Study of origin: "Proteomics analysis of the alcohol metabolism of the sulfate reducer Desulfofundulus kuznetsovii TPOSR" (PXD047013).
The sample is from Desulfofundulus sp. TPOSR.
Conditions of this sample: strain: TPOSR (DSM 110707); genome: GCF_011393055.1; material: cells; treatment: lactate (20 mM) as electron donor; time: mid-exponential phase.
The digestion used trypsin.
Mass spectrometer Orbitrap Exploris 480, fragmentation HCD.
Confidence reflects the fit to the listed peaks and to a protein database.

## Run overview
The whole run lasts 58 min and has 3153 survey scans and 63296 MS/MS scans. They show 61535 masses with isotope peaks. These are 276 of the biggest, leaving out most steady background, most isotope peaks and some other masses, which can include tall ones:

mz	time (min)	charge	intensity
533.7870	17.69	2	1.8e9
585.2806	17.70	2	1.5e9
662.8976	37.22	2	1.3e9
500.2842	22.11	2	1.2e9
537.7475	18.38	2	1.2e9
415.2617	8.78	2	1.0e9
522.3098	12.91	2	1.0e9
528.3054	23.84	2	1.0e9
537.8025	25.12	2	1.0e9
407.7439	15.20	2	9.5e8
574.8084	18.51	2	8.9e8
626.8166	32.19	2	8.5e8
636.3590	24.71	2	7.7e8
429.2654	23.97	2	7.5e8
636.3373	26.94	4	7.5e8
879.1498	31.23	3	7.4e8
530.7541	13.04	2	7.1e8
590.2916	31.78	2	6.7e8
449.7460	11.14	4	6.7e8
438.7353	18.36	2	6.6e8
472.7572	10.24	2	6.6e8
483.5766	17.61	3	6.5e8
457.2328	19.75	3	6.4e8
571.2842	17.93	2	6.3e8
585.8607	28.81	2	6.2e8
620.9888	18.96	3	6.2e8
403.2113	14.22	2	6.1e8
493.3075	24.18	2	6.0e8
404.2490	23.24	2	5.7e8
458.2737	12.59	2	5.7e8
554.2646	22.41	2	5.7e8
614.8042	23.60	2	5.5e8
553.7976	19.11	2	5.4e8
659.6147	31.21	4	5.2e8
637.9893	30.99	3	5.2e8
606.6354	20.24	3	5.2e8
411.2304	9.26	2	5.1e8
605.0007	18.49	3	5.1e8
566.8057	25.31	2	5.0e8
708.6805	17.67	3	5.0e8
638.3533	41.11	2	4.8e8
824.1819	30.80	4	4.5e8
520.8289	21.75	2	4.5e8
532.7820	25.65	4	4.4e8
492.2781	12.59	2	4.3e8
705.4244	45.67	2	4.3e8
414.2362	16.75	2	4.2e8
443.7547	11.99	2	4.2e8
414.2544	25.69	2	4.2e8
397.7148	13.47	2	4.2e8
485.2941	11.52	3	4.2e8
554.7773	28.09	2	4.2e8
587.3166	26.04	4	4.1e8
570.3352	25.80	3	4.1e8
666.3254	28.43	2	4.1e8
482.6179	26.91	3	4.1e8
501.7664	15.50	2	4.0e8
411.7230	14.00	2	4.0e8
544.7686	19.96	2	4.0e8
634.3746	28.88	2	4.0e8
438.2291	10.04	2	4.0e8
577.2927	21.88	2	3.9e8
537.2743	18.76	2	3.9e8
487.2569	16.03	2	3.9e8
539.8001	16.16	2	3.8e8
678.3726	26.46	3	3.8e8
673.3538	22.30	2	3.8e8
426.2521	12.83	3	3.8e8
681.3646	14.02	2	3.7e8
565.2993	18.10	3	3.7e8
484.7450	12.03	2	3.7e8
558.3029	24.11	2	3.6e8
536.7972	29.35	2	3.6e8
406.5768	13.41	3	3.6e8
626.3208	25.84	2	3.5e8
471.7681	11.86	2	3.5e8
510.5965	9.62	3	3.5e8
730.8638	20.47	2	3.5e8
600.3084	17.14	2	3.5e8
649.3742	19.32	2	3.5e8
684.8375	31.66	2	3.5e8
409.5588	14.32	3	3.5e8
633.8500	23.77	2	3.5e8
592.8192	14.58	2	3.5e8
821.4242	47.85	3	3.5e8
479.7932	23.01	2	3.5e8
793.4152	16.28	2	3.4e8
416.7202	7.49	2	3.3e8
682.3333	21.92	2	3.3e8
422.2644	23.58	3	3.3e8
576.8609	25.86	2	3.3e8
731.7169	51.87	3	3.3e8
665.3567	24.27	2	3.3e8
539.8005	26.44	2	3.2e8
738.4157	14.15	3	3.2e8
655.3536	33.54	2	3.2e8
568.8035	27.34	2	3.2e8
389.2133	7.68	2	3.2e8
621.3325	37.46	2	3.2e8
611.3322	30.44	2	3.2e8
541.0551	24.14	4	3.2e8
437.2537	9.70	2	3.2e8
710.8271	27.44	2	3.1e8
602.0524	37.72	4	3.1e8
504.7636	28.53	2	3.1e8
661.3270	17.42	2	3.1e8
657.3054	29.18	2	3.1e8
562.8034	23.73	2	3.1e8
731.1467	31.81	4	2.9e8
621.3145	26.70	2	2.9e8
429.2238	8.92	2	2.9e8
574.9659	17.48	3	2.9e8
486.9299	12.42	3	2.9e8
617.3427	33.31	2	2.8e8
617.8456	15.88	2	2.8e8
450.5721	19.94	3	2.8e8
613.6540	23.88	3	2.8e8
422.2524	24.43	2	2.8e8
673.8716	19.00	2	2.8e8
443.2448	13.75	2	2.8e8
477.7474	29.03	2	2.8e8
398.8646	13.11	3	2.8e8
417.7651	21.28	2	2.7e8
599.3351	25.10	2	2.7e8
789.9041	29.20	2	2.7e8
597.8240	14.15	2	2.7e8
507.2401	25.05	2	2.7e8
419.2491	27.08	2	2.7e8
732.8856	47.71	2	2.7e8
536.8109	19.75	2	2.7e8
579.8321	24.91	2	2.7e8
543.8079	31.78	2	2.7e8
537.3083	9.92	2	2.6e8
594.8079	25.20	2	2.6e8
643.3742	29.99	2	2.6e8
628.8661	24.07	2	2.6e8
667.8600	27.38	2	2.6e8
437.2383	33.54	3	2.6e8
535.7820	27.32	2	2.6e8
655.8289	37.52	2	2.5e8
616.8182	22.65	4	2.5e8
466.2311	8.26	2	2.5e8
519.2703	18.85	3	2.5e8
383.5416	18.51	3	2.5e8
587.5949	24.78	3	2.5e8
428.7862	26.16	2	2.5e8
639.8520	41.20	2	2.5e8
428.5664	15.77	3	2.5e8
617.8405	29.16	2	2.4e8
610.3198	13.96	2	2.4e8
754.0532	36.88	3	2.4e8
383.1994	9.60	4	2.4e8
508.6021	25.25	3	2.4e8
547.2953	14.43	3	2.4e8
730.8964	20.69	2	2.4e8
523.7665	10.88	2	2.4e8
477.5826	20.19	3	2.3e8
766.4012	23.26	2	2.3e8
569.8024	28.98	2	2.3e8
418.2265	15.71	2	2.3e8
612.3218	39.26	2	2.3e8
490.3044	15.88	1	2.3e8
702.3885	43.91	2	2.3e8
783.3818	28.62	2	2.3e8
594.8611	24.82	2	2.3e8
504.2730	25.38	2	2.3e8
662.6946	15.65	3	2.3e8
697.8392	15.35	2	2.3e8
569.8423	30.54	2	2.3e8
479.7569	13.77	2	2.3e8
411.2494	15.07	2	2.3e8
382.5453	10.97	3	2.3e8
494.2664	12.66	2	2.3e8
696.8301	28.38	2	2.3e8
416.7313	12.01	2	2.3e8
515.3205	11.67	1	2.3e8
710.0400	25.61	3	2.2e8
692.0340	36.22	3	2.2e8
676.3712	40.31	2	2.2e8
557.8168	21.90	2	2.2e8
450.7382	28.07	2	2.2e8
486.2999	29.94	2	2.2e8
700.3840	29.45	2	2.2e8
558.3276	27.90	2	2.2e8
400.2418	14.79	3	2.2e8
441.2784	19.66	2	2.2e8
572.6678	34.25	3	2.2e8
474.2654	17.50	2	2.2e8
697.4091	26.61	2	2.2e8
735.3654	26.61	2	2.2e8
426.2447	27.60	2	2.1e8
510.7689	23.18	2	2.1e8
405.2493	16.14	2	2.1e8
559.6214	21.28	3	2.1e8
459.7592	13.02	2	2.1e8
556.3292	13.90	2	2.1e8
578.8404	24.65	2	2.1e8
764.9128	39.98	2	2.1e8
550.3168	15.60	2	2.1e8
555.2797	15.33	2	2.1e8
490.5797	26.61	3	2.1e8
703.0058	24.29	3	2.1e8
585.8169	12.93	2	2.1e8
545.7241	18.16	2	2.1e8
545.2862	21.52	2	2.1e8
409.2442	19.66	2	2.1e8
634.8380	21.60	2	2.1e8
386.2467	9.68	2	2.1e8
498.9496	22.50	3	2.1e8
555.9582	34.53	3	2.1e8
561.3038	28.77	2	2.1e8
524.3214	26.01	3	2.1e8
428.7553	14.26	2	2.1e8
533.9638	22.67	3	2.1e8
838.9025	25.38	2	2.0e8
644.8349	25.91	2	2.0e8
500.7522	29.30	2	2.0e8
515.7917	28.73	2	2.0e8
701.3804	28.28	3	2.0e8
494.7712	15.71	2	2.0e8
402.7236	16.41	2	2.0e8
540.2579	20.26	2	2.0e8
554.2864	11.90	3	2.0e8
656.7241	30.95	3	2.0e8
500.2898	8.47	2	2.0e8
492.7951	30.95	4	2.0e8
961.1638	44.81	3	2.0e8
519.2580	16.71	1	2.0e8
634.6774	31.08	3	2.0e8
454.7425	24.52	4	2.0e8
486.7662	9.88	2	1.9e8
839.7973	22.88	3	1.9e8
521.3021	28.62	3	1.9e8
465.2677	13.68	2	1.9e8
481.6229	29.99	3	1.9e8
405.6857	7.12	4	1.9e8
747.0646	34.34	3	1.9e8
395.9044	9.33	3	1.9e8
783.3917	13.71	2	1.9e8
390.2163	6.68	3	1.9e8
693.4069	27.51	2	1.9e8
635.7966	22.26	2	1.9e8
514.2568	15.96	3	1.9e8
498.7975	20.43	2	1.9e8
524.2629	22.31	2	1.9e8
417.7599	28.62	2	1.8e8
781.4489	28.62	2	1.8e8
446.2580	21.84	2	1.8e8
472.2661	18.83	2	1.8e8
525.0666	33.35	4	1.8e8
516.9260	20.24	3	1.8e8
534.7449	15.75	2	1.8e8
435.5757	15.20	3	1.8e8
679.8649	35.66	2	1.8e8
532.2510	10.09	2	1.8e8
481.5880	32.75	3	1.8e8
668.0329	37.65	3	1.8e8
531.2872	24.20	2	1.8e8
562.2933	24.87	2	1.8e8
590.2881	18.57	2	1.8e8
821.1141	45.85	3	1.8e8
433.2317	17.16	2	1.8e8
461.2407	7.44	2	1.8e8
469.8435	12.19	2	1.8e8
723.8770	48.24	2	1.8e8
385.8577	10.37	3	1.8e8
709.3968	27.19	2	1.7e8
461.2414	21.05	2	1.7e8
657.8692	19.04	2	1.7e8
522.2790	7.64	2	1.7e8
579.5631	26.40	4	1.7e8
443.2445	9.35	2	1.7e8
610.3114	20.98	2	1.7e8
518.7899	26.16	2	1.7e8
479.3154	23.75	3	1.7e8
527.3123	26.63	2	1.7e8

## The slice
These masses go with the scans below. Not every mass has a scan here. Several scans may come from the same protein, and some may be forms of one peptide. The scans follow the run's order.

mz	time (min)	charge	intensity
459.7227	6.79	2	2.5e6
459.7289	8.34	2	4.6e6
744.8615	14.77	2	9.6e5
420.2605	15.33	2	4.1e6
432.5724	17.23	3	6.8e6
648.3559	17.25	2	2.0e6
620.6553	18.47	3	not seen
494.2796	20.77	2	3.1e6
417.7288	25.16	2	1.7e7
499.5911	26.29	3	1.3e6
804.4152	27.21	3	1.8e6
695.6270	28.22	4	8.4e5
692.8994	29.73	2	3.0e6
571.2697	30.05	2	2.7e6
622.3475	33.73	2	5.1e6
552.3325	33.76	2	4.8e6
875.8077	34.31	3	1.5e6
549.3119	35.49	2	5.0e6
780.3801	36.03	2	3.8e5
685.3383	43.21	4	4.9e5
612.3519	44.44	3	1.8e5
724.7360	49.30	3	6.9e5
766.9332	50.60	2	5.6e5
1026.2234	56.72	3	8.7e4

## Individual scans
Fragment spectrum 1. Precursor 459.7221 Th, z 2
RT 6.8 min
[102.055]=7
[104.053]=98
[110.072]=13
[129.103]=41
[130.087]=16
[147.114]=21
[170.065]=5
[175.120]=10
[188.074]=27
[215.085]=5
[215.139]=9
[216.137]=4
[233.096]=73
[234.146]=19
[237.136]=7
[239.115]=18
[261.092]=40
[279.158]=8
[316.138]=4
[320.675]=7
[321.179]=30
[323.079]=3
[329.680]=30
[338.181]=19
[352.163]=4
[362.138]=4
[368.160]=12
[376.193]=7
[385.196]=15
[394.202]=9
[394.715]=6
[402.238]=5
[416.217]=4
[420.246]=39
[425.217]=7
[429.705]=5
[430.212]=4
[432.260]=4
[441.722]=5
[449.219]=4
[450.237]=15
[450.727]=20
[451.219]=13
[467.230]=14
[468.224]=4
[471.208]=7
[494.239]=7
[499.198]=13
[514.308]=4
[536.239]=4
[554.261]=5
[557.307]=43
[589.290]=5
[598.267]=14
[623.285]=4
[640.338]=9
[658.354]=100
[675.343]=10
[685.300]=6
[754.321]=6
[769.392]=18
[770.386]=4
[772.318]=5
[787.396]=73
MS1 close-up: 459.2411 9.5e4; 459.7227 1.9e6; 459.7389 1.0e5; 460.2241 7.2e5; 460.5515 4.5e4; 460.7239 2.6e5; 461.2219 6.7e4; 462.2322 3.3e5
Peptide call: unassigned

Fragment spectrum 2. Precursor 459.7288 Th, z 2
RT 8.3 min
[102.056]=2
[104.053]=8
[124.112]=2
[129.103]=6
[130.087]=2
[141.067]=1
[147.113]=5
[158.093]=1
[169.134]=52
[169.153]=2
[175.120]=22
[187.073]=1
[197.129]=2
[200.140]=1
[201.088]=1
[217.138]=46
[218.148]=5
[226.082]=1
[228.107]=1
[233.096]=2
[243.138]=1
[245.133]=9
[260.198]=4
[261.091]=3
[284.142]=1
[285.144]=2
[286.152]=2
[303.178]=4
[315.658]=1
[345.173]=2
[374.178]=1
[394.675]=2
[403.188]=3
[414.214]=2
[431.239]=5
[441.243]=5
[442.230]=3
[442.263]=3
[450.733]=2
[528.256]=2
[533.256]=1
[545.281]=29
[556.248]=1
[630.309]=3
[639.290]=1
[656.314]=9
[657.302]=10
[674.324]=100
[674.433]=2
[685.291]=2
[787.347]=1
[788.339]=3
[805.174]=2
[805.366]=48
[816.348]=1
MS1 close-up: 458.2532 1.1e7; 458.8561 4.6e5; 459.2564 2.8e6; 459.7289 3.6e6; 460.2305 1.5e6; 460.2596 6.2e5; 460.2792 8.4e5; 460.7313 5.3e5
Peptide call: LMENQQR
Probability: 0.99
Protein: Nuclease SbcCD subunit C (SAMN02745219_01960, A0A1M6HAC5, Desulfofundulus thermosubterraneus)
Fragment matches:
- imm E, 102.06
- imm M, 104.05
- y1-NH3+, 158.09
- y1+, 175.12
- a2+, 217.14
- ME-CO internal, 233.10
- b2+, 245.13
- ME internal, 261.09
- y2-NH3+, 286.15
- y2+, 303.18
- b3+, 374.18
- y6-NH3++, 394.68
- y6++, 403.19
- y3-NH3+, 414.21
- y3+, 431.24
- y4-NH3+, 528.26
- y4+, 545.28
- y5-H2O+, 656.31
- y5-NH3+, 657.30
- y5+, 674.32
- y6-NH3+, 788.34
- y6+, 805.37

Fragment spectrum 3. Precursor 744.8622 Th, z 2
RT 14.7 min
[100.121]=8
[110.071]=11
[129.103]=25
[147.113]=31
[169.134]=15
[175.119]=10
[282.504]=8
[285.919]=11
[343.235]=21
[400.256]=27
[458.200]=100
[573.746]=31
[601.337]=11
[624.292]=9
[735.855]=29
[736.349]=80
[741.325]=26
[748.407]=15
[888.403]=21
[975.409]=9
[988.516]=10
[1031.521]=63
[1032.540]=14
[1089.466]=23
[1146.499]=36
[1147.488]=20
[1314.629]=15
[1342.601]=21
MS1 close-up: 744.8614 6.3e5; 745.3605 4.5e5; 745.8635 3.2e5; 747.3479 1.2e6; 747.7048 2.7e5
Peptide call: RGEDGPEFSNGPVK
Probability: 0.98
Protein: succinate dehydrogenase (SAMN02745219_00429, A0A1M6BKN0, Desulfofundulus thermosubterraneus)
Fragment matches:
- y1-H2O+, 129.10
- y1+, 147.11
- y3+, 343.24
- y4+, 400.26
- b4+, 458.20
- b11++, 573.75
- y6+, 601.34
- prec-H2O++, 735.86
- prec-NH3++, 736.35
- b7+, 741.33
- y7+, 748.41
- b9+, 975.41
- y10+, 1031.52
- b10+, 1089.47
- b11+, 1146.50
- b13+, 1342.60

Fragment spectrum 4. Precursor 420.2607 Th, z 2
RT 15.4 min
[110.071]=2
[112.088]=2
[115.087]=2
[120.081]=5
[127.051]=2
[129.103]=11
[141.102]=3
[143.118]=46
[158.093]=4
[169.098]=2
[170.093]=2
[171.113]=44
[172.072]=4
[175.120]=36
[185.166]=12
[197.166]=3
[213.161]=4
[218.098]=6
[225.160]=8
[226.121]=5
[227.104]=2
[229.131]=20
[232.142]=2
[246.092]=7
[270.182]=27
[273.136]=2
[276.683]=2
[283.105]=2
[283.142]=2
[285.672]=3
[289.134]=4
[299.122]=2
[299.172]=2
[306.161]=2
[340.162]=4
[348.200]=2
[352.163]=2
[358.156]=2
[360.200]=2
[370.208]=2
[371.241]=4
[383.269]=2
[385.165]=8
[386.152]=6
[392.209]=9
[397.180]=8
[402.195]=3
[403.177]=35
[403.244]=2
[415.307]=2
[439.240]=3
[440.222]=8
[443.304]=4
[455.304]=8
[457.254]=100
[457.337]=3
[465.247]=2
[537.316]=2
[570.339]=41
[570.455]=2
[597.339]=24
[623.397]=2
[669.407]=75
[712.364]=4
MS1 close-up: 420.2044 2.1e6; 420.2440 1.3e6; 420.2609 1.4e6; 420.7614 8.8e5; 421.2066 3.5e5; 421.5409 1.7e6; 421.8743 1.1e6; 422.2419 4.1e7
Peptide call: AVVLPQGR
Probability: 0.99
Protein: Nuclease SbcCD subunit C (SAMN02745219_01960, A0A1M6HAC5, Desulfofundulus thermosubterraneus)
Fragment matches:
- imm R-NH3, 112.09
- a2+, 143.12
- y1-NH3+, 158.09
- b2+, 171.11
- y1+, 175.12
- VL-CO internal, 185.17
- VL internal, 213.16
- PQ internal, 226.12
- y4++, 229.13
- y2+, 232.14
- b3+, 270.18
- PQG internal, 283.14
- y5++, 285.67
- y3+, 360.20
- b4+, 383.27
- y4-H2O+, 439.24
- y4-NH3+, 440.22
- y4+, 457.25
- y5+, 570.34
- y6+, 669.41

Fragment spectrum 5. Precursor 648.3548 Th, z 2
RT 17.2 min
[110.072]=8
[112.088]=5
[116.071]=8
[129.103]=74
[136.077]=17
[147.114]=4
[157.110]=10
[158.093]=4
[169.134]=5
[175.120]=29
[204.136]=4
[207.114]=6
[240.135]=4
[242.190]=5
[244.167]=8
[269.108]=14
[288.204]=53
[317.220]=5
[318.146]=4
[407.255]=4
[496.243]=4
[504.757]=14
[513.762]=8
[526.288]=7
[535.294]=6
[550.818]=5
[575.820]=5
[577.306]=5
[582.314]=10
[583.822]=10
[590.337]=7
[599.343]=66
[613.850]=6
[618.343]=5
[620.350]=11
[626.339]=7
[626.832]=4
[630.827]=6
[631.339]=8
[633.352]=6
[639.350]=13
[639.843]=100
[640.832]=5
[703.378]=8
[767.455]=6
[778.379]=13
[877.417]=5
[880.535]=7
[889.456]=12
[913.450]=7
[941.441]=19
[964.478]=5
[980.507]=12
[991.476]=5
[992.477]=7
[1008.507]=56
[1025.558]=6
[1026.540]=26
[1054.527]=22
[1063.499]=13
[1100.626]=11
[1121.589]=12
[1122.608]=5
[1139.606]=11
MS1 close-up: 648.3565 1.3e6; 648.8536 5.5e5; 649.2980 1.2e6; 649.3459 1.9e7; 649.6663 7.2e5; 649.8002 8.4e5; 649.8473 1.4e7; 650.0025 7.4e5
Peptide call: RLHWANTELR
Probability: 0.99
Protein: Guanylate kinase (gmk, A0A1M6BQT3, Desulfofundulus thermosubterraneus)
Fragment matches:
- imm H, 110.07
- imm R-NH3, 112.09
- y1-H2O+, 157.11
- y1-NH3+, 158.09
- y1+, 175.12
- y2+, 288.20
- b3+, 407.26
- b8-NH3++, 496.24
- b8++, 504.76
- y8++, 513.76
- prec-H2O++, 639.35
- prec-NH3++, 639.84
- y6+, 703.38
- y7+, 889.46
- a8+, 980.51
- b8-NH3+, 991.48
- b8+, 1008.51
- b9+, 1121.59
- y9+, 1139.61

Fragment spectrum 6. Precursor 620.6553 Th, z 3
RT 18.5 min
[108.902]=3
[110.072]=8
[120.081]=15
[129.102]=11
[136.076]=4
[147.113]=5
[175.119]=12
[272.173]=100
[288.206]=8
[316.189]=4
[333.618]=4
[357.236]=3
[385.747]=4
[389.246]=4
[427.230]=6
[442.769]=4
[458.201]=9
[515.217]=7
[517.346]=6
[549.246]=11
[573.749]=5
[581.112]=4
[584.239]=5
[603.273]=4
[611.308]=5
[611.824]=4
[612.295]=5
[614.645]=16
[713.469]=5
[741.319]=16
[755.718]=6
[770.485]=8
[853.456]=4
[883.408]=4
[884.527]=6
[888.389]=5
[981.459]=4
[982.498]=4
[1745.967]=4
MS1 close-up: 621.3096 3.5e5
Peptide call: RGEDGPEFSNGPVKITR as its M+1 isotope
Probability: 0.99
Protein: succinate dehydrogenase (SAMN02745219_00429, A0A1M6BKN0, Desulfofundulus thermosubterraneus)
Fragment matches:
- imm F, 120.08
- y1+, 175.12
- y6++, 357.24
- y7++, 385.75
- y3+, 389.25
- y8++, 442.77
- b4+, 458.20
- b5+, 515.22
- y4+, 517.35
- b11++, 573.75
- prec-NH3+++, 614.65
- y6+, 713.47
- b7+, 741.32
- y7+, 770.49
- y8+, 884.53
- b8+, 888.39

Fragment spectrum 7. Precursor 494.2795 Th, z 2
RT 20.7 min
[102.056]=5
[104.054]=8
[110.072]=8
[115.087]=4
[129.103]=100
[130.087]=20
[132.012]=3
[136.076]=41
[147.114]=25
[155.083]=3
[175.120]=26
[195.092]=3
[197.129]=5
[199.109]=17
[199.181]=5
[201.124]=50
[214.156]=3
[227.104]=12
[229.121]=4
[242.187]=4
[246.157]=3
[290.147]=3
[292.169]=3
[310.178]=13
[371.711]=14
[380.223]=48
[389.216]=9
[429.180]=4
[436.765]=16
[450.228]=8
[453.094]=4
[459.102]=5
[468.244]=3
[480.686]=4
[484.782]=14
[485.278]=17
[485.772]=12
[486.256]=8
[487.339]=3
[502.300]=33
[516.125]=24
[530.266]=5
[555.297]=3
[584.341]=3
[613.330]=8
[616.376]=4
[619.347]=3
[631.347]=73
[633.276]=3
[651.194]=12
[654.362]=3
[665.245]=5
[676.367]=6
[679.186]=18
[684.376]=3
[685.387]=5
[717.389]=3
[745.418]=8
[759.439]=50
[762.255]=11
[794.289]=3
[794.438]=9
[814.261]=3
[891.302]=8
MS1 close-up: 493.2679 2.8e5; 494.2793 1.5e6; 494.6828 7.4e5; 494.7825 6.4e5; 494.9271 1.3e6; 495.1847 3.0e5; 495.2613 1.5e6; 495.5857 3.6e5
Peptide call: DIKELVDR
Probability: 0.99
Protein: 4-hydroxy-3-polyprenylbenzoate decarboxylase (SAMN02745219_02523, A0A1M6J693, Desulfofundulus thermosubterraneus)
Fragment matches:
- imm E, 102.06
- y1+, 175.12
- a2+, 201.12
- b2+, 229.12
- IK internal, 242.19
- y2+, 290.15
- y6-NH3++, 371.71
- y6++, 380.22
- y3+, 389.22
- y7++, 436.77
- b4-H2O+, 468.24
- prec-H2O++, 485.28
- b4+, 486.26
- y4+, 502.30
- y5-H2O+, 613.33
- y5+, 631.35
- y6+, 759.44

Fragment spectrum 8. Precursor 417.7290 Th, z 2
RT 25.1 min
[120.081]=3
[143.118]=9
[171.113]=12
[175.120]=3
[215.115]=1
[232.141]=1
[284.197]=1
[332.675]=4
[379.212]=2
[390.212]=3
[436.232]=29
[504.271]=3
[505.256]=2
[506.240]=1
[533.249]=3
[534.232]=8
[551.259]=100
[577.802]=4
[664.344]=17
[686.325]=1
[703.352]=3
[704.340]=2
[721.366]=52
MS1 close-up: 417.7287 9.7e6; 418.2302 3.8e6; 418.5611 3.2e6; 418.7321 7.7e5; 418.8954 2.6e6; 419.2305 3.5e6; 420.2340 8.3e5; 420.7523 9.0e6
Peptide call: not identified

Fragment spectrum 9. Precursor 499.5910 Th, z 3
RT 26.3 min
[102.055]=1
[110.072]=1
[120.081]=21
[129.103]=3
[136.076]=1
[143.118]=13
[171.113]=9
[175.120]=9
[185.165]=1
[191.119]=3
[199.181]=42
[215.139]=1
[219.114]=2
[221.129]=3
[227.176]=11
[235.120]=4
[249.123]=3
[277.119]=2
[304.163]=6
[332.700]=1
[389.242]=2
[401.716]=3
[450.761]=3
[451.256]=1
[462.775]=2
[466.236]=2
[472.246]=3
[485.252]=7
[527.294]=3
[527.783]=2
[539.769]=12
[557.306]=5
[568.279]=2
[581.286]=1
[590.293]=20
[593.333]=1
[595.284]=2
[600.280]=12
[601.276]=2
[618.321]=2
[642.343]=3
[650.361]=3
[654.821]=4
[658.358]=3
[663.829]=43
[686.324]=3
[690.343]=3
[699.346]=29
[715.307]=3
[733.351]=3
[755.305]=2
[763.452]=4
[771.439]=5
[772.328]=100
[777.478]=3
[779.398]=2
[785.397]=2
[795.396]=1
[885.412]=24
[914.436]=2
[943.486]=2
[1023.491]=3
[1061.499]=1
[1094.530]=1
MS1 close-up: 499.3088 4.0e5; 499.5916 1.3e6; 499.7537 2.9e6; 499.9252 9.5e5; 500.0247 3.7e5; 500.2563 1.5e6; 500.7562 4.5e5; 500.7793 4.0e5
Peptide call: VAFTFEVGRGEER
Probability: 0.99
Protein: Nuclease SbcCD subunit C (SAMN02745219_01960, A0A1M6HAC5, Desulfofundulus thermosubterraneus)
Fragment matches:
- imm E, 102.06
- imm F, 120.08
- a2+, 143.12
- b2+, 171.11
- y1+, 175.12
- y2+, 304.16
- y7++, 401.72
- y8++, 466.24
- y9++, 539.77
- y10-H2O++, 581.29
- y10++, 590.29
- y11-H2O++, 654.82
- y11++, 663.83
- y6-NH3+, 686.32
- y12-H2O++, 690.34
- y12++, 699.35
- y7-NH3+, 785.40
- y8-NH3+, 914.44
- y9-NH3+, 1061.50

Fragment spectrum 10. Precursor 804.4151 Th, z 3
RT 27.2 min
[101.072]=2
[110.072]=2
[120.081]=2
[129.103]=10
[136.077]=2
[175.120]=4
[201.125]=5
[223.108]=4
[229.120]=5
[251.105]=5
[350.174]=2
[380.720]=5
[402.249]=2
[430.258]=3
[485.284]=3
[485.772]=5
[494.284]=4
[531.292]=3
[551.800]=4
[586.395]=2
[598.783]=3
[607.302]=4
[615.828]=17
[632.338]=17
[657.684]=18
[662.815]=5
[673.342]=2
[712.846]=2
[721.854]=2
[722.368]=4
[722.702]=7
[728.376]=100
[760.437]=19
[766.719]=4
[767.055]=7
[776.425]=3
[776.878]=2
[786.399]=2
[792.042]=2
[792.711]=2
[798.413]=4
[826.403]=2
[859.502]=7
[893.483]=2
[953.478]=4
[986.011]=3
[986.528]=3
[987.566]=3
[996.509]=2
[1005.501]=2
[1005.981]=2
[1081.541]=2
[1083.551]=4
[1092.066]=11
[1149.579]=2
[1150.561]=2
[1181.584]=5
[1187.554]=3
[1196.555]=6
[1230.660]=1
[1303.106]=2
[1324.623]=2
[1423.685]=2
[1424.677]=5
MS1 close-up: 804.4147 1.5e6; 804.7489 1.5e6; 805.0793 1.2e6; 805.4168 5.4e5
Peptide call: IDPDGERVLADGADQVKTEVQR
Probability: 0.98
Protein: Nuclease SbcCD subunit C (SAMN02745219_01960, A0A1M6HAC5, Desulfofundulus thermosubterraneus)
Fragment matches:
- imm Q, 101.07
- y1+, 175.12
- a2+, 201.13
- b2+, 229.12
- y6++, 380.72
- y3+, 402.25
- y7++, 430.26
- y8-H2O++, 485.28
- y8-NH3++, 485.77
- y8++, 494.28
- y4+, 531.29
- y9++, 551.80
- y11++, 615.83
- y5+, 632.34
- y12++, 673.34
- b14++, 712.85
- y20+++, 728.38
- y6+, 760.44
- y21+++, 766.72
- y21+++ M+1, 767.06
- b15++, 776.88
- prec-H2O+++, 798.41
- b16++, 826.40
- y7+, 859.50
- y18++, 986.01
- y8+, 987.57
- b19-H2O++, 996.51
- b19++, 1005.50
- y20-NH3++, 1083.55
- y20++, 1092.07
- y21++, 1149.58
- b11+, 1181.58
- y11+, 1230.66
- b14+, 1424.68

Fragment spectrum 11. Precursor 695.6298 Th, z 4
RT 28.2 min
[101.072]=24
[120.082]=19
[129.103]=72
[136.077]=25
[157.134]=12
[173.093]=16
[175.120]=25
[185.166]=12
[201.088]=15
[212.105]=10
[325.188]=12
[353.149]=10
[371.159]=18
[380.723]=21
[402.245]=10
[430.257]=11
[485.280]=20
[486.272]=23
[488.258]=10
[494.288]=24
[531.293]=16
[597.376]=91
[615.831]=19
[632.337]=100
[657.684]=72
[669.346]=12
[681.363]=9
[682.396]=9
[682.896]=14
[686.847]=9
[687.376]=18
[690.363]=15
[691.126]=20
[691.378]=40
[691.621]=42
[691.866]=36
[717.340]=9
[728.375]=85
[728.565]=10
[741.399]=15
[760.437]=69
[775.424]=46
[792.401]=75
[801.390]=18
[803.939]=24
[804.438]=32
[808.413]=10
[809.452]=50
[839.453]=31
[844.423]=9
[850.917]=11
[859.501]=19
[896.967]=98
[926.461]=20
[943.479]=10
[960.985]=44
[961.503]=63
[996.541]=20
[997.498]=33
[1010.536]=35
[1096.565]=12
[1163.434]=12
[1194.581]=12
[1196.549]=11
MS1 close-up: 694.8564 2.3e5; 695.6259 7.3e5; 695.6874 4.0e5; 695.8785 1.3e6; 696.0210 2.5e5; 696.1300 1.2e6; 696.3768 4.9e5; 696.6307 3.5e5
Compared with scan 10, the neutral mass is about 368.27 Da heavier. The peaks in common include scan 10's y5+, y6+, y6++, y7+, y7++, y8++, y11++ and y20+++. Moved by the same mass, divided by the ion's charge: scan 10's b2+ to 597.38 (b5+ here), b14++ to 896.97 (b17++ here), b16++ to 1010.54 (b19++ here).
Peptide call: LVRIDPDGERVLADGADQVKTEVQR
Probability: 0.99
Protein: Nuclease SbcCD subunit C (SAMN02745219_01960, A0A1M6HAC5, Desulfofundulus thermosubterraneus)
Fragment matches:
- imm Q, 101.07
- y1+, 175.12
- a2+, 185.17
- y6++, 380.72
- y3+, 402.25
- y7++, 430.26
- y8-H2O++, 485.28
- y8++, 494.29
- y4+, 531.29
- b5+, 597.38
- y11++, 615.83
- y5+, 632.34
- y18+++, 657.68
- b12++, 682.40
- b12++ M+1, 682.90
- prec-H2O++++, 691.13
- prec-NH3++++, 691.38
- y20+++, 728.38
- y6+, 760.44
- b14++, 775.42
- b15++, 803.94
- b15++ M+1, 804.44
- b7+, 809.45
- b16++, 839.45
- y7+, 859.50
- b17++, 896.97
- b18++, 960.99
- b19++, 1010.54

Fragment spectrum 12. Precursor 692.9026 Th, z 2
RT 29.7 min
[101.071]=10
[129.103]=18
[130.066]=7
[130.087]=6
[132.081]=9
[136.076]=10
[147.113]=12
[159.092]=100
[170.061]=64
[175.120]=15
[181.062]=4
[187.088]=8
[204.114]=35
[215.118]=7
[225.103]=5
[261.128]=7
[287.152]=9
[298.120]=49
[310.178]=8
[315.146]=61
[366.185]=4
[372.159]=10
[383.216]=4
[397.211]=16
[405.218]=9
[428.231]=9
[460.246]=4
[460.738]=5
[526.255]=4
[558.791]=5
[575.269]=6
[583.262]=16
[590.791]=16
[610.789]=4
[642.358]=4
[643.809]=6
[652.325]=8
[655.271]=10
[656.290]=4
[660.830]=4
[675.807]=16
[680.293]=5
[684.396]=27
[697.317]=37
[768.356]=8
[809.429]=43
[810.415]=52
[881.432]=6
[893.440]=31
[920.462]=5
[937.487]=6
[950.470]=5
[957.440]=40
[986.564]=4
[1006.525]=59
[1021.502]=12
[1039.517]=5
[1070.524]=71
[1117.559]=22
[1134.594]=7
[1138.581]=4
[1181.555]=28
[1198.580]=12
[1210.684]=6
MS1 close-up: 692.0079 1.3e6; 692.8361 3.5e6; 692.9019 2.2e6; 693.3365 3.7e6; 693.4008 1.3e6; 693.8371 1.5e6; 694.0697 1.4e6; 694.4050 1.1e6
Peptide call: RLENLVALATER
Probability: 0.60
Other contenders: something unlisted (0.40)
Protein: Nuclease SbcCD subunit C (SAMN02745219_01960, A0A1M6HAC5, Desulfofundulus thermosubterraneus), if the peptide is right
Fragment matches:
- y1+, 175.12
- y6-H2O+, 642.36
- prec-NH3++, 684.40
- y9+, 986.56
- b11+, 1210.68
Likely co-fragmented peptide: WQIM(ox)INGESYK, 2+, precursor 692.84. Ions: y1+ 147.11, y2+ 310.18, b2+ 315.15, y3+ 397.21, b3+ 428.23, b4+ 575.27, y6+ 697.32, y8+ 957.44, y9+ 1070.52, y10+ 1198.58

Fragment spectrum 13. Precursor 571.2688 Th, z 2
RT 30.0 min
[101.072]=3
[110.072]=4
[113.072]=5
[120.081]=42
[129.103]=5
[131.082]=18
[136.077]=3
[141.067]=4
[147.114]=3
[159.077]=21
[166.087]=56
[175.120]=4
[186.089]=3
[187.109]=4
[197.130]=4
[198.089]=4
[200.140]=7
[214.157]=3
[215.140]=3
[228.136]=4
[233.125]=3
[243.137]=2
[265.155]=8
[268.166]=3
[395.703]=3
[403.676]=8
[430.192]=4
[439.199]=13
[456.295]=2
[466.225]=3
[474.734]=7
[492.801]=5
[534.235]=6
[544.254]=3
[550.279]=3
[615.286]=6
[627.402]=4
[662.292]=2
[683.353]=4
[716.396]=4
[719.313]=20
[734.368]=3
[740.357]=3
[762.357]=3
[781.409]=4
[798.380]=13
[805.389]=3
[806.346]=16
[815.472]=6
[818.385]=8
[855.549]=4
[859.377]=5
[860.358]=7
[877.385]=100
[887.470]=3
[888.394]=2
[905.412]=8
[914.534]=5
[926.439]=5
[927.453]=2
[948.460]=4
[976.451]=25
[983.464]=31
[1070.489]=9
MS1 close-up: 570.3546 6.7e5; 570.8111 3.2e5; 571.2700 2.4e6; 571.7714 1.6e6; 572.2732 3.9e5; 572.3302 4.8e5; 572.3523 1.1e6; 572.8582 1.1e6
Peptide call: ASGQDRFDVF
Probability: 0.99
Protein: Nitrite/Sulfite reductase ferredoxin-like half domain-containing protein (SAMN02745219_00171, A0A1M6AK02, Desulfofundulus thermosubterraneus)
Fragment matches:
- imm Q, 101.07
- imm F, 120.08
- a2+, 131.08
- b2-H2O+, 141.07
- b2+, 159.08
- y1+, 166.09
- GQ internal, 186.09
- b3-H2O+, 198.09
- y2+, 265.16
- b8-H2O++, 430.19
- b8++, 439.20
- DRFD internal, 534.24
- b6+, 615.29
- y5+, 683.35
- b7+, 762.36
- y6+, 798.38
- b8-H2O+, 859.38
- b8-NH3+, 860.36
- b8+, 877.39
- y7+, 926.44
- a9+, 948.46
- b9+, 976.45
- y8+, 983.46
- y9+, 1070.49

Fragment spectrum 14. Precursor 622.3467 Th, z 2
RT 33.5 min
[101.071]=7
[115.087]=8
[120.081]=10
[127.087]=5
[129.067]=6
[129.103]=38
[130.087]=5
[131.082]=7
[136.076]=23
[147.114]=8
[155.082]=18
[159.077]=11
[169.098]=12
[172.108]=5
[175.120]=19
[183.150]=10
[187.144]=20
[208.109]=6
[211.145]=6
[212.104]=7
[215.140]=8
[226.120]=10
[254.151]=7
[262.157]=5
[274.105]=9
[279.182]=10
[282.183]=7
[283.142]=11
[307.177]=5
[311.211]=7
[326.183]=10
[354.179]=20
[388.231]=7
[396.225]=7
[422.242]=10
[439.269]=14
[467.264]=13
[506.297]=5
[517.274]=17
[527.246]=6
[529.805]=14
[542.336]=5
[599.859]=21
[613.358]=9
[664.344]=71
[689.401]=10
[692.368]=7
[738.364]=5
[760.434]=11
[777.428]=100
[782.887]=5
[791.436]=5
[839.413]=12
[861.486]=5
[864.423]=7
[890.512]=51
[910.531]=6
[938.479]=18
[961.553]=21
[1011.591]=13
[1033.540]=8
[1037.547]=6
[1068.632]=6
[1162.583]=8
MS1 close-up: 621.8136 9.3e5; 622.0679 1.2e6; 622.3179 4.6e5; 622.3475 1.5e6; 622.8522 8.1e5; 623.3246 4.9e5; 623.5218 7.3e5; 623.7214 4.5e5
Peptide call: AGGPALLFENVR
Probability: 0.99
Protein: 4-hydroxy-3-polyprenylbenzoate decarboxylase (SAMN02745219_02523, A0A1M6J693, Desulfofundulus thermosubterraneus)
Fragment matches:
- a2+, 101.07
- imm F, 120.08
- GP-CO internal, 127.09
- b2+, 129.07
- GP internal, 155.08
- PA internal, 169.10
- y1+, 175.12
- GGP internal, 212.10
- GPA internal, 226.12
- PAL internal, 282.18
- b4+, 283.14
- a5+, 326.18
- b5+, 354.18
- y3+, 388.23
- a6+, 439.27
- b6+, 467.26
- y4+, 517.27
- y9++, 529.81
- PALLF internal, 542.34
- y5+, 664.34
- y6+, 777.43
- y7+, 890.51
- y8+, 961.55

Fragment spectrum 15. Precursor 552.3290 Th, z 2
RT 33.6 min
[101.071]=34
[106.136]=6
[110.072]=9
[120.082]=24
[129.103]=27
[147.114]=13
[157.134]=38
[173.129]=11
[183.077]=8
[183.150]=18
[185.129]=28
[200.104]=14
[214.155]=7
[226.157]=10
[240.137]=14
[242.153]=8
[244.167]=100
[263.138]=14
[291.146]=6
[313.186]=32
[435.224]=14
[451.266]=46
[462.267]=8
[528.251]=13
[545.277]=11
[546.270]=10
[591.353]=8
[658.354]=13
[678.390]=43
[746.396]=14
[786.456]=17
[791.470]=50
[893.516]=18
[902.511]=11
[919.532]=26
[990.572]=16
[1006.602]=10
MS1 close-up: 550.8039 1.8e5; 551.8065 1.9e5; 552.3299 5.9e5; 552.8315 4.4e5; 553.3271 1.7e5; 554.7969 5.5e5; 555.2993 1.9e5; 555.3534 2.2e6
Peptide call: LAQLSSFIPK
Probability: 0.99
Protein: 4-hydroxy-3-polyprenylbenzoate decarboxylase (SAMN02745219_02523, A0A1M6J693, Desulfofundulus thermosubterraneus)
Fragment matches:
- imm Q, 101.07
- imm F, 120.08
- y1-H2O+, 129.10
- y1+, 147.11
- a2+, 157.13
- b2+, 185.13
- AQ internal, 200.10
- QL-CO internal, 214.16
- y2-H2O+, 226.16
- QL internal, 242.15
- y2+, 244.17
- b3+, 313.19
- LSSF internal, 435.22
- y8-H2O++, 451.27
- y5+, 591.35
- y6+, 678.39
- y7+, 791.47
- y8-NH3+, 902.51
- y8+, 919.53
- y9+, 990.57

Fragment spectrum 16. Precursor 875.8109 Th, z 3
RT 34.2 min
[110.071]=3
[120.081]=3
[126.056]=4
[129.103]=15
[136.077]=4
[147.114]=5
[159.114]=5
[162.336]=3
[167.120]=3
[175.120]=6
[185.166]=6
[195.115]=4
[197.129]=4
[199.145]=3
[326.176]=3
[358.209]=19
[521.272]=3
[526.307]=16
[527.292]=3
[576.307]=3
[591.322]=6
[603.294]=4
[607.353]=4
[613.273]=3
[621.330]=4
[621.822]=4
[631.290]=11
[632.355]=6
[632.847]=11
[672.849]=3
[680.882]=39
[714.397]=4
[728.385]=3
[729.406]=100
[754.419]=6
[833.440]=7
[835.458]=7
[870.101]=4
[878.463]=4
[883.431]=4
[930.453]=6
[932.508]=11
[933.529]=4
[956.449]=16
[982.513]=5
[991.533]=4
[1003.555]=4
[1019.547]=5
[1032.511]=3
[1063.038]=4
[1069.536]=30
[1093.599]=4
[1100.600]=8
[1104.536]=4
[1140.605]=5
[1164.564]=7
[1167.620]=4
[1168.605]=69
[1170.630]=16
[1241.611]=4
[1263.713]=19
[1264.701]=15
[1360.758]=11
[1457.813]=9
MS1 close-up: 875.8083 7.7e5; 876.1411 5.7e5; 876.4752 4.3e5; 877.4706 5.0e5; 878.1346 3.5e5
Peptide call: unknown

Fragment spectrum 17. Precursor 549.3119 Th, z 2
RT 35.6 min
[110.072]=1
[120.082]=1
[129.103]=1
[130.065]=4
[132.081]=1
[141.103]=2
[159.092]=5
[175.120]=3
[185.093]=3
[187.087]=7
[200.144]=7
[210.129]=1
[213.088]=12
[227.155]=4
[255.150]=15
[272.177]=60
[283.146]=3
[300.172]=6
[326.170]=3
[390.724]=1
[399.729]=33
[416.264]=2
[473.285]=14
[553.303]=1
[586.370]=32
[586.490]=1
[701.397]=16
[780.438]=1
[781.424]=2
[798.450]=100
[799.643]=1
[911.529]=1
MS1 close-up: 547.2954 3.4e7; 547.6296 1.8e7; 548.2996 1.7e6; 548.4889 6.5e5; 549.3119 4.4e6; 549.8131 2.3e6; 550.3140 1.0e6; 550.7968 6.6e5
Peptide call: WIPDLGGLAR
Probability: 0.99
Protein: NADH-quinone oxidoreductase subunit M (SAMN02745219_02988, A0A1M6KW85, Desulfofundulus thermosubterraneus)
Fragment matches:
- imm W, 159.09
- y1+, 175.12
- PD-CO internal, 185.09
- PD internal, 213.09
- a2+, 272.18
- b2+, 300.17
- IPD internal, 326.17
- y8-H2O++, 390.72
- y8++, 399.73
- y4+, 416.26
- y5+, 473.29
- PDLGGL internal, 553.30
- y6+, 586.37
- y7+, 701.40
- y8-H2O+, 780.44
- y8-NH3+, 781.42
- y8+, 798.45
- y9+, 911.53

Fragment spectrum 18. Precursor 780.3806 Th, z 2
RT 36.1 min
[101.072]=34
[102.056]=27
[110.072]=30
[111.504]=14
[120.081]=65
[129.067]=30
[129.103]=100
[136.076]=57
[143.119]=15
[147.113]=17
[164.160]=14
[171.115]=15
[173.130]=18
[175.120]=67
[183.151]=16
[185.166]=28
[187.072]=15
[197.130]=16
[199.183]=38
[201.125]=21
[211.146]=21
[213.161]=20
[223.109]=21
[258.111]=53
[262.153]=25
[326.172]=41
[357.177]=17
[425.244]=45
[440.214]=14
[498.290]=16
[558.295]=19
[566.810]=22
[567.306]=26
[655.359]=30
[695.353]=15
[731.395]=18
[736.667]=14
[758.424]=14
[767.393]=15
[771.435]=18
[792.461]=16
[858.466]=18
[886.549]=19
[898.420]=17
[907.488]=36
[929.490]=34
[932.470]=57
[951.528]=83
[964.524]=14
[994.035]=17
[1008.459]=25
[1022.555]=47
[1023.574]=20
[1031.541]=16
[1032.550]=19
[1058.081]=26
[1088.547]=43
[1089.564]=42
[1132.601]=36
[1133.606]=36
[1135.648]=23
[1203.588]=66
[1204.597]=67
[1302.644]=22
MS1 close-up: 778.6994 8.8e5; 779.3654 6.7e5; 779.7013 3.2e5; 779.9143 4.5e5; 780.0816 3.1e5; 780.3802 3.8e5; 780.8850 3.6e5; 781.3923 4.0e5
Peptide call: AGEVDGVNYFFVSR
Probability: 0.99
Protein: Guanylate kinase (gmk, A0A1M6BQT3, Desulfofundulus thermosubterraneus)
Fragment matches:
- a2+, 101.07
- imm E, 102.06
- imm F, 120.08
- b2+, 129.07
- imm Y, 136.08
- y1+, 175.12
- b3+, 258.11
- y2+, 262.15
- b4+, 357.18
- y5+, 655.36
- y7+, 932.47
- y8+, 1031.54
- y8+ M+1, 1032.55
- y9+, 1088.55
- y10+, 1203.59
- y10+ M+1, 1204.60
- y11+, 1302.64

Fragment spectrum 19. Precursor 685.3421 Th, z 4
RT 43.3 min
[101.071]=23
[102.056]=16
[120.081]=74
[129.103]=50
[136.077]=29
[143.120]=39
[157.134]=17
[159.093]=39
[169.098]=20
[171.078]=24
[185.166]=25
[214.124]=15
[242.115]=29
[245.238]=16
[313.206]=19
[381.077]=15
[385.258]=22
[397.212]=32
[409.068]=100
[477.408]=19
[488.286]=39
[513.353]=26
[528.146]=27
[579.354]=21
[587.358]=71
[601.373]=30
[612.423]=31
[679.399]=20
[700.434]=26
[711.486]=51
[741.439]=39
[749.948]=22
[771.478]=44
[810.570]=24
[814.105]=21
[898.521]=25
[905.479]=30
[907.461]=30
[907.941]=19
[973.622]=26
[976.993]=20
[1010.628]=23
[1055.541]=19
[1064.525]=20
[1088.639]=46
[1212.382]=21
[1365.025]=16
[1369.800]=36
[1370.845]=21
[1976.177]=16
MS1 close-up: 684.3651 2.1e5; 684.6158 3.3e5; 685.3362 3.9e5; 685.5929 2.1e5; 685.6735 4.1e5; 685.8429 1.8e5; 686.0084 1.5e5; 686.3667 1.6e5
Peptide call: unidentified

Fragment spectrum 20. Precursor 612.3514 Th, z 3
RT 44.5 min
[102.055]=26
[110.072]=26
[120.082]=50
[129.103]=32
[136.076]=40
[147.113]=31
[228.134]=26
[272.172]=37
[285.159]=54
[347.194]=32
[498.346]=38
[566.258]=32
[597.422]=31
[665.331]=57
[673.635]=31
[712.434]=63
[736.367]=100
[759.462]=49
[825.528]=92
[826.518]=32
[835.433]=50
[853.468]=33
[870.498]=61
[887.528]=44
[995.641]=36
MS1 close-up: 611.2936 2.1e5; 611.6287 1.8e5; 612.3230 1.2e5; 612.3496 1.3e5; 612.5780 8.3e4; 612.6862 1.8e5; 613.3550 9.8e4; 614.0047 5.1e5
Peptide call: HVEEAVAVLQSILVAEK
Probability: 0.99
Protein: Guanylate kinase (gmk, A0A1M6BQT3, Desulfofundulus thermosubterraneus)
Fragment matches:
- imm E, 102.06
- imm H, 110.07
- y1-H2O+, 129.10
- y1+, 147.11
- y3+, 347.19
- b5+, 566.26
- b6+, 665.33
- b7+, 736.37
- y7+, 759.46
- b8+, 835.43
- y8-NH3+, 870.50
- y8+, 887.53
Likely co-fragmented peptide: LNGLLDVLIPR, 2+, precursor 611.88. Ions: b2+ 228.13, y2+ 272.17, b3+ 285.16, y4+ 498.35, y6+ 712.43, y7+ 825.53

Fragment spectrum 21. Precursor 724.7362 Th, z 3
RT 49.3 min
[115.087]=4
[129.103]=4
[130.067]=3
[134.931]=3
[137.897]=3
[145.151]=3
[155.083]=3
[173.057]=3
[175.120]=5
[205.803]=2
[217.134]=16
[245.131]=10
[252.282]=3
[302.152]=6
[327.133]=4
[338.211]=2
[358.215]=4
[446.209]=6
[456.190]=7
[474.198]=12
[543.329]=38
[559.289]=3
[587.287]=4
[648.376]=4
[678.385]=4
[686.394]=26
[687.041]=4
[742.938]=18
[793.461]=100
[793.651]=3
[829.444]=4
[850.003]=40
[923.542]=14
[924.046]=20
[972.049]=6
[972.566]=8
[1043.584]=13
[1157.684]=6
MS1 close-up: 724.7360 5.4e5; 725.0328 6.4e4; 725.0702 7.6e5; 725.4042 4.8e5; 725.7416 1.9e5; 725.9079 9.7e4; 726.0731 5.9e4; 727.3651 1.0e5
Peptide call: DGGPFITLPLVFTRDPLTGR
Probability: 0.90
Protein: 4-hydroxy-3-polyprenylbenzoate decarboxylase (SAMN02745219_02523, A0A1M6J693, Desulfofundulus thermosubterraneus)
Fragment matches:
- GP internal, 155.08
- b2+, 173.06
- y1+, 175.12
- PF-CO internal, 217.13
- PF internal, 245.13
- GPF internal, 302.15
- b4+, 327.13
- PFI internal, 358.22
- a5+, 446.21
- b5-H2O+, 456.19
- b5+, 474.20
- y5+, 543.33
- a6+, 559.29
- b6+, 587.29
- y17+++, 648.38
- y12++, 686.39
- y13++, 742.94
- y14++, 793.46
- y15++, 850.00
- y16++, 923.54
- y16++ M+1, 924.05

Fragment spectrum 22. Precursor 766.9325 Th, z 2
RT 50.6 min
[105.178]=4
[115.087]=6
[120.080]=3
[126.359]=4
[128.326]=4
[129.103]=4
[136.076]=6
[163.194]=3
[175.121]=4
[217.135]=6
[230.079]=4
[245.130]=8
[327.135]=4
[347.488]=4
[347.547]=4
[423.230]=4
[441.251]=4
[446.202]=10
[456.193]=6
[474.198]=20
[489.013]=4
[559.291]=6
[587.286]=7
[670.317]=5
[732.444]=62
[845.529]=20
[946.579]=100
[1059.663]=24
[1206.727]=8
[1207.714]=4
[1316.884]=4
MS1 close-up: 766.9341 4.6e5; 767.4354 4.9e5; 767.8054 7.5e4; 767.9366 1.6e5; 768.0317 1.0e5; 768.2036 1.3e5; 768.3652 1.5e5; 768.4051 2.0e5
Against scan 21, the neutral mass is about 639.34 Da lighter. The peaks in common include scan 21's b4+, b5+, b6+ and y1+.
Peptide call: DGGPFITLPLVFTR
Probability: 0.99
Protein: 4-hydroxy-3-polyprenylbenzoate decarboxylase (SAMN02745219_02523, A0A1M6J693, Desulfofundulus thermosubterraneus)
Fragment matches:
- imm F, 120.08
- y1+, 175.12
- PF-CO internal, 217.14
- b3+, 230.08
- PF internal, 245.13
- b4+, 327.14
- b5-H2O+, 456.19
- b5+, 474.20
- a6+, 559.29
- b6+, 587.29
- b7-H2O+, 670.32
- y6+, 732.44
- y7+, 845.53
- y8+, 946.58
- y9+, 1059.66
- y10+, 1206.73

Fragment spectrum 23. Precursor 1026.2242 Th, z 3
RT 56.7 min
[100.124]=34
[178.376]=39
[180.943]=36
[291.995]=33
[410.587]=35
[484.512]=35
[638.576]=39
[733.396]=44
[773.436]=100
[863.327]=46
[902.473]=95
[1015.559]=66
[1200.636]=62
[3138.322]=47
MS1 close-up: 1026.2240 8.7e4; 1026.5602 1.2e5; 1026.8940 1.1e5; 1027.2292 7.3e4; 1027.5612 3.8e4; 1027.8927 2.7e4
Peptide call: LSLPDNPEPFILEQLAVNAIEPLAVSMR
Probability: 0.60
Other contenders: something unlisted (0.40)
Protein: PIN domain nuclease, a component of toxin-antitoxin system (PIN domain) (SAMN02745219_01079, A0A1M6E0B9, Desulfofundulus thermosubterraneus), if the peptide is right
Fragment matches:
- y7+, 773.44
- y8+, 902.47
- y9+, 1015.56
- y11+, 1200.64

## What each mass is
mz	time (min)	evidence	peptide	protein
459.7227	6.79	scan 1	not assigned	-
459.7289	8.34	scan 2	LMENQQR	Nuclease SbcCD subunit C (A0A1M6HAC5)
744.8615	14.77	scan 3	RGEDGPEFSNGPVK	succinate dehydrogenase (A0A1M6BKN0)
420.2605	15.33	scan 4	AVVLPQGR	Nuclease SbcCD subunit C (A0A1M6HAC5)
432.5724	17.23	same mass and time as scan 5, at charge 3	RLHWANTELR	gmk
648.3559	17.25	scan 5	RLHWANTELR	gmk
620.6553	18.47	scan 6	RGEDGPEFSNGPVKITR as its M+1 isotope	succinate dehydrogenase (A0A1M6BKN0)
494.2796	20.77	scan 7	DIKELVDR	4-hydroxy-3-polyprenylbenzoate decarboxylase (A0A1M6J693)
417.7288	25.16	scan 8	not assigned	-
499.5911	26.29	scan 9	VAFTFEVGRGEER	Nuclease SbcCD subunit C (A0A1M6HAC5)
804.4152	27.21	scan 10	IDPDGERVLADGADQVKTEVQR	Nuclease SbcCD subunit C (A0A1M6HAC5)
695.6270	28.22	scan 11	LVRIDPDGERVLADGADQVKTEVQR	Nuclease SbcCD subunit C (A0A1M6HAC5)
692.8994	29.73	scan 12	RLENLVALATER (uncertain)	Nuclease SbcCD subunit C (A0A1M6HAC5), if the peptide is right
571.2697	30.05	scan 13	ASGQDRFDVF	Nitrite/Sulfite reductase ferredoxin-like half domain-containing protein (A0A1M6AK02)
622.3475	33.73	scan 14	AGGPALLFENVR	4-hydroxy-3-polyprenylbenzoate decarboxylase (A0A1M6J693)
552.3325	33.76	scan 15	LAQLSSFIPK	4-hydroxy-3-polyprenylbenzoate decarboxylase (A0A1M6J693)
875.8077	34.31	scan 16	not assigned	-
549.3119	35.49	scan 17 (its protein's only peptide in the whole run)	WIPDLGGLAR	NADH-quinone oxidoreductase subunit M (A0A1M6KW85) (rests on one peptide)
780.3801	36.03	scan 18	AGEVDGVNYFFVSR	gmk
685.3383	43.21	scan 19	not assigned	-
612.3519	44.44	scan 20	HVEEAVAVLQSILVAEK	gmk
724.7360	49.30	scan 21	DGGPFITLPLVFTRDPLTGR	4-hydroxy-3-polyprenylbenzoate decarboxylase (A0A1M6J693)
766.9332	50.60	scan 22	DGGPFITLPLVFTR	4-hydroxy-3-polyprenylbenzoate decarboxylase (A0A1M6J693)
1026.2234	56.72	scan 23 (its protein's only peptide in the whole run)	LSLPDNPEPFILEQLAVNAIEPLAVSMR (uncertain)	PIN domain nuclease, a component of toxin-antitoxin system (PIN domain) (A0A1M6E0B9), if the peptide is right (rests on one peptide)

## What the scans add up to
- Scans 2, 4, 9, 10 and 11: 5 peptides of Nuclease SbcCD subunit C (SAMN02745219_01960, A0A1M6HAC5, Desulfofundulus thermosubterraneus). These scans cover residues 76-88, 112-136, 148-155 and 1017-1023 of its 1206 residues. Scan 12 may belong here too.
- Scans 3 and 6: 2 peptides of succinate dehydrogenase (SAMN02745219_00429, A0A1M6BKN0, Desulfofundulus thermosubterraneus). These scans cover residues 536-552 of its 560 residues.
- Scans 5, 18 and 20: 3 peptides of Guanylate kinase (gmk, A0A1M6BQT3, Desulfofundulus thermosubterraneus). These scans cover residues 38-51, 141-150 and 163-179 of its 202 residues.
- Scans 7, 14, 15, 21 and 22: 5 peptides of 4-hydroxy-3-polyprenylbenzoate decarboxylase (SAMN02745219_02523, A0A1M6J693, Desulfofundulus thermosubterraneus). These scans cover residues 42-53, 109-118, 148-167 and 464-471 of its 478 residues.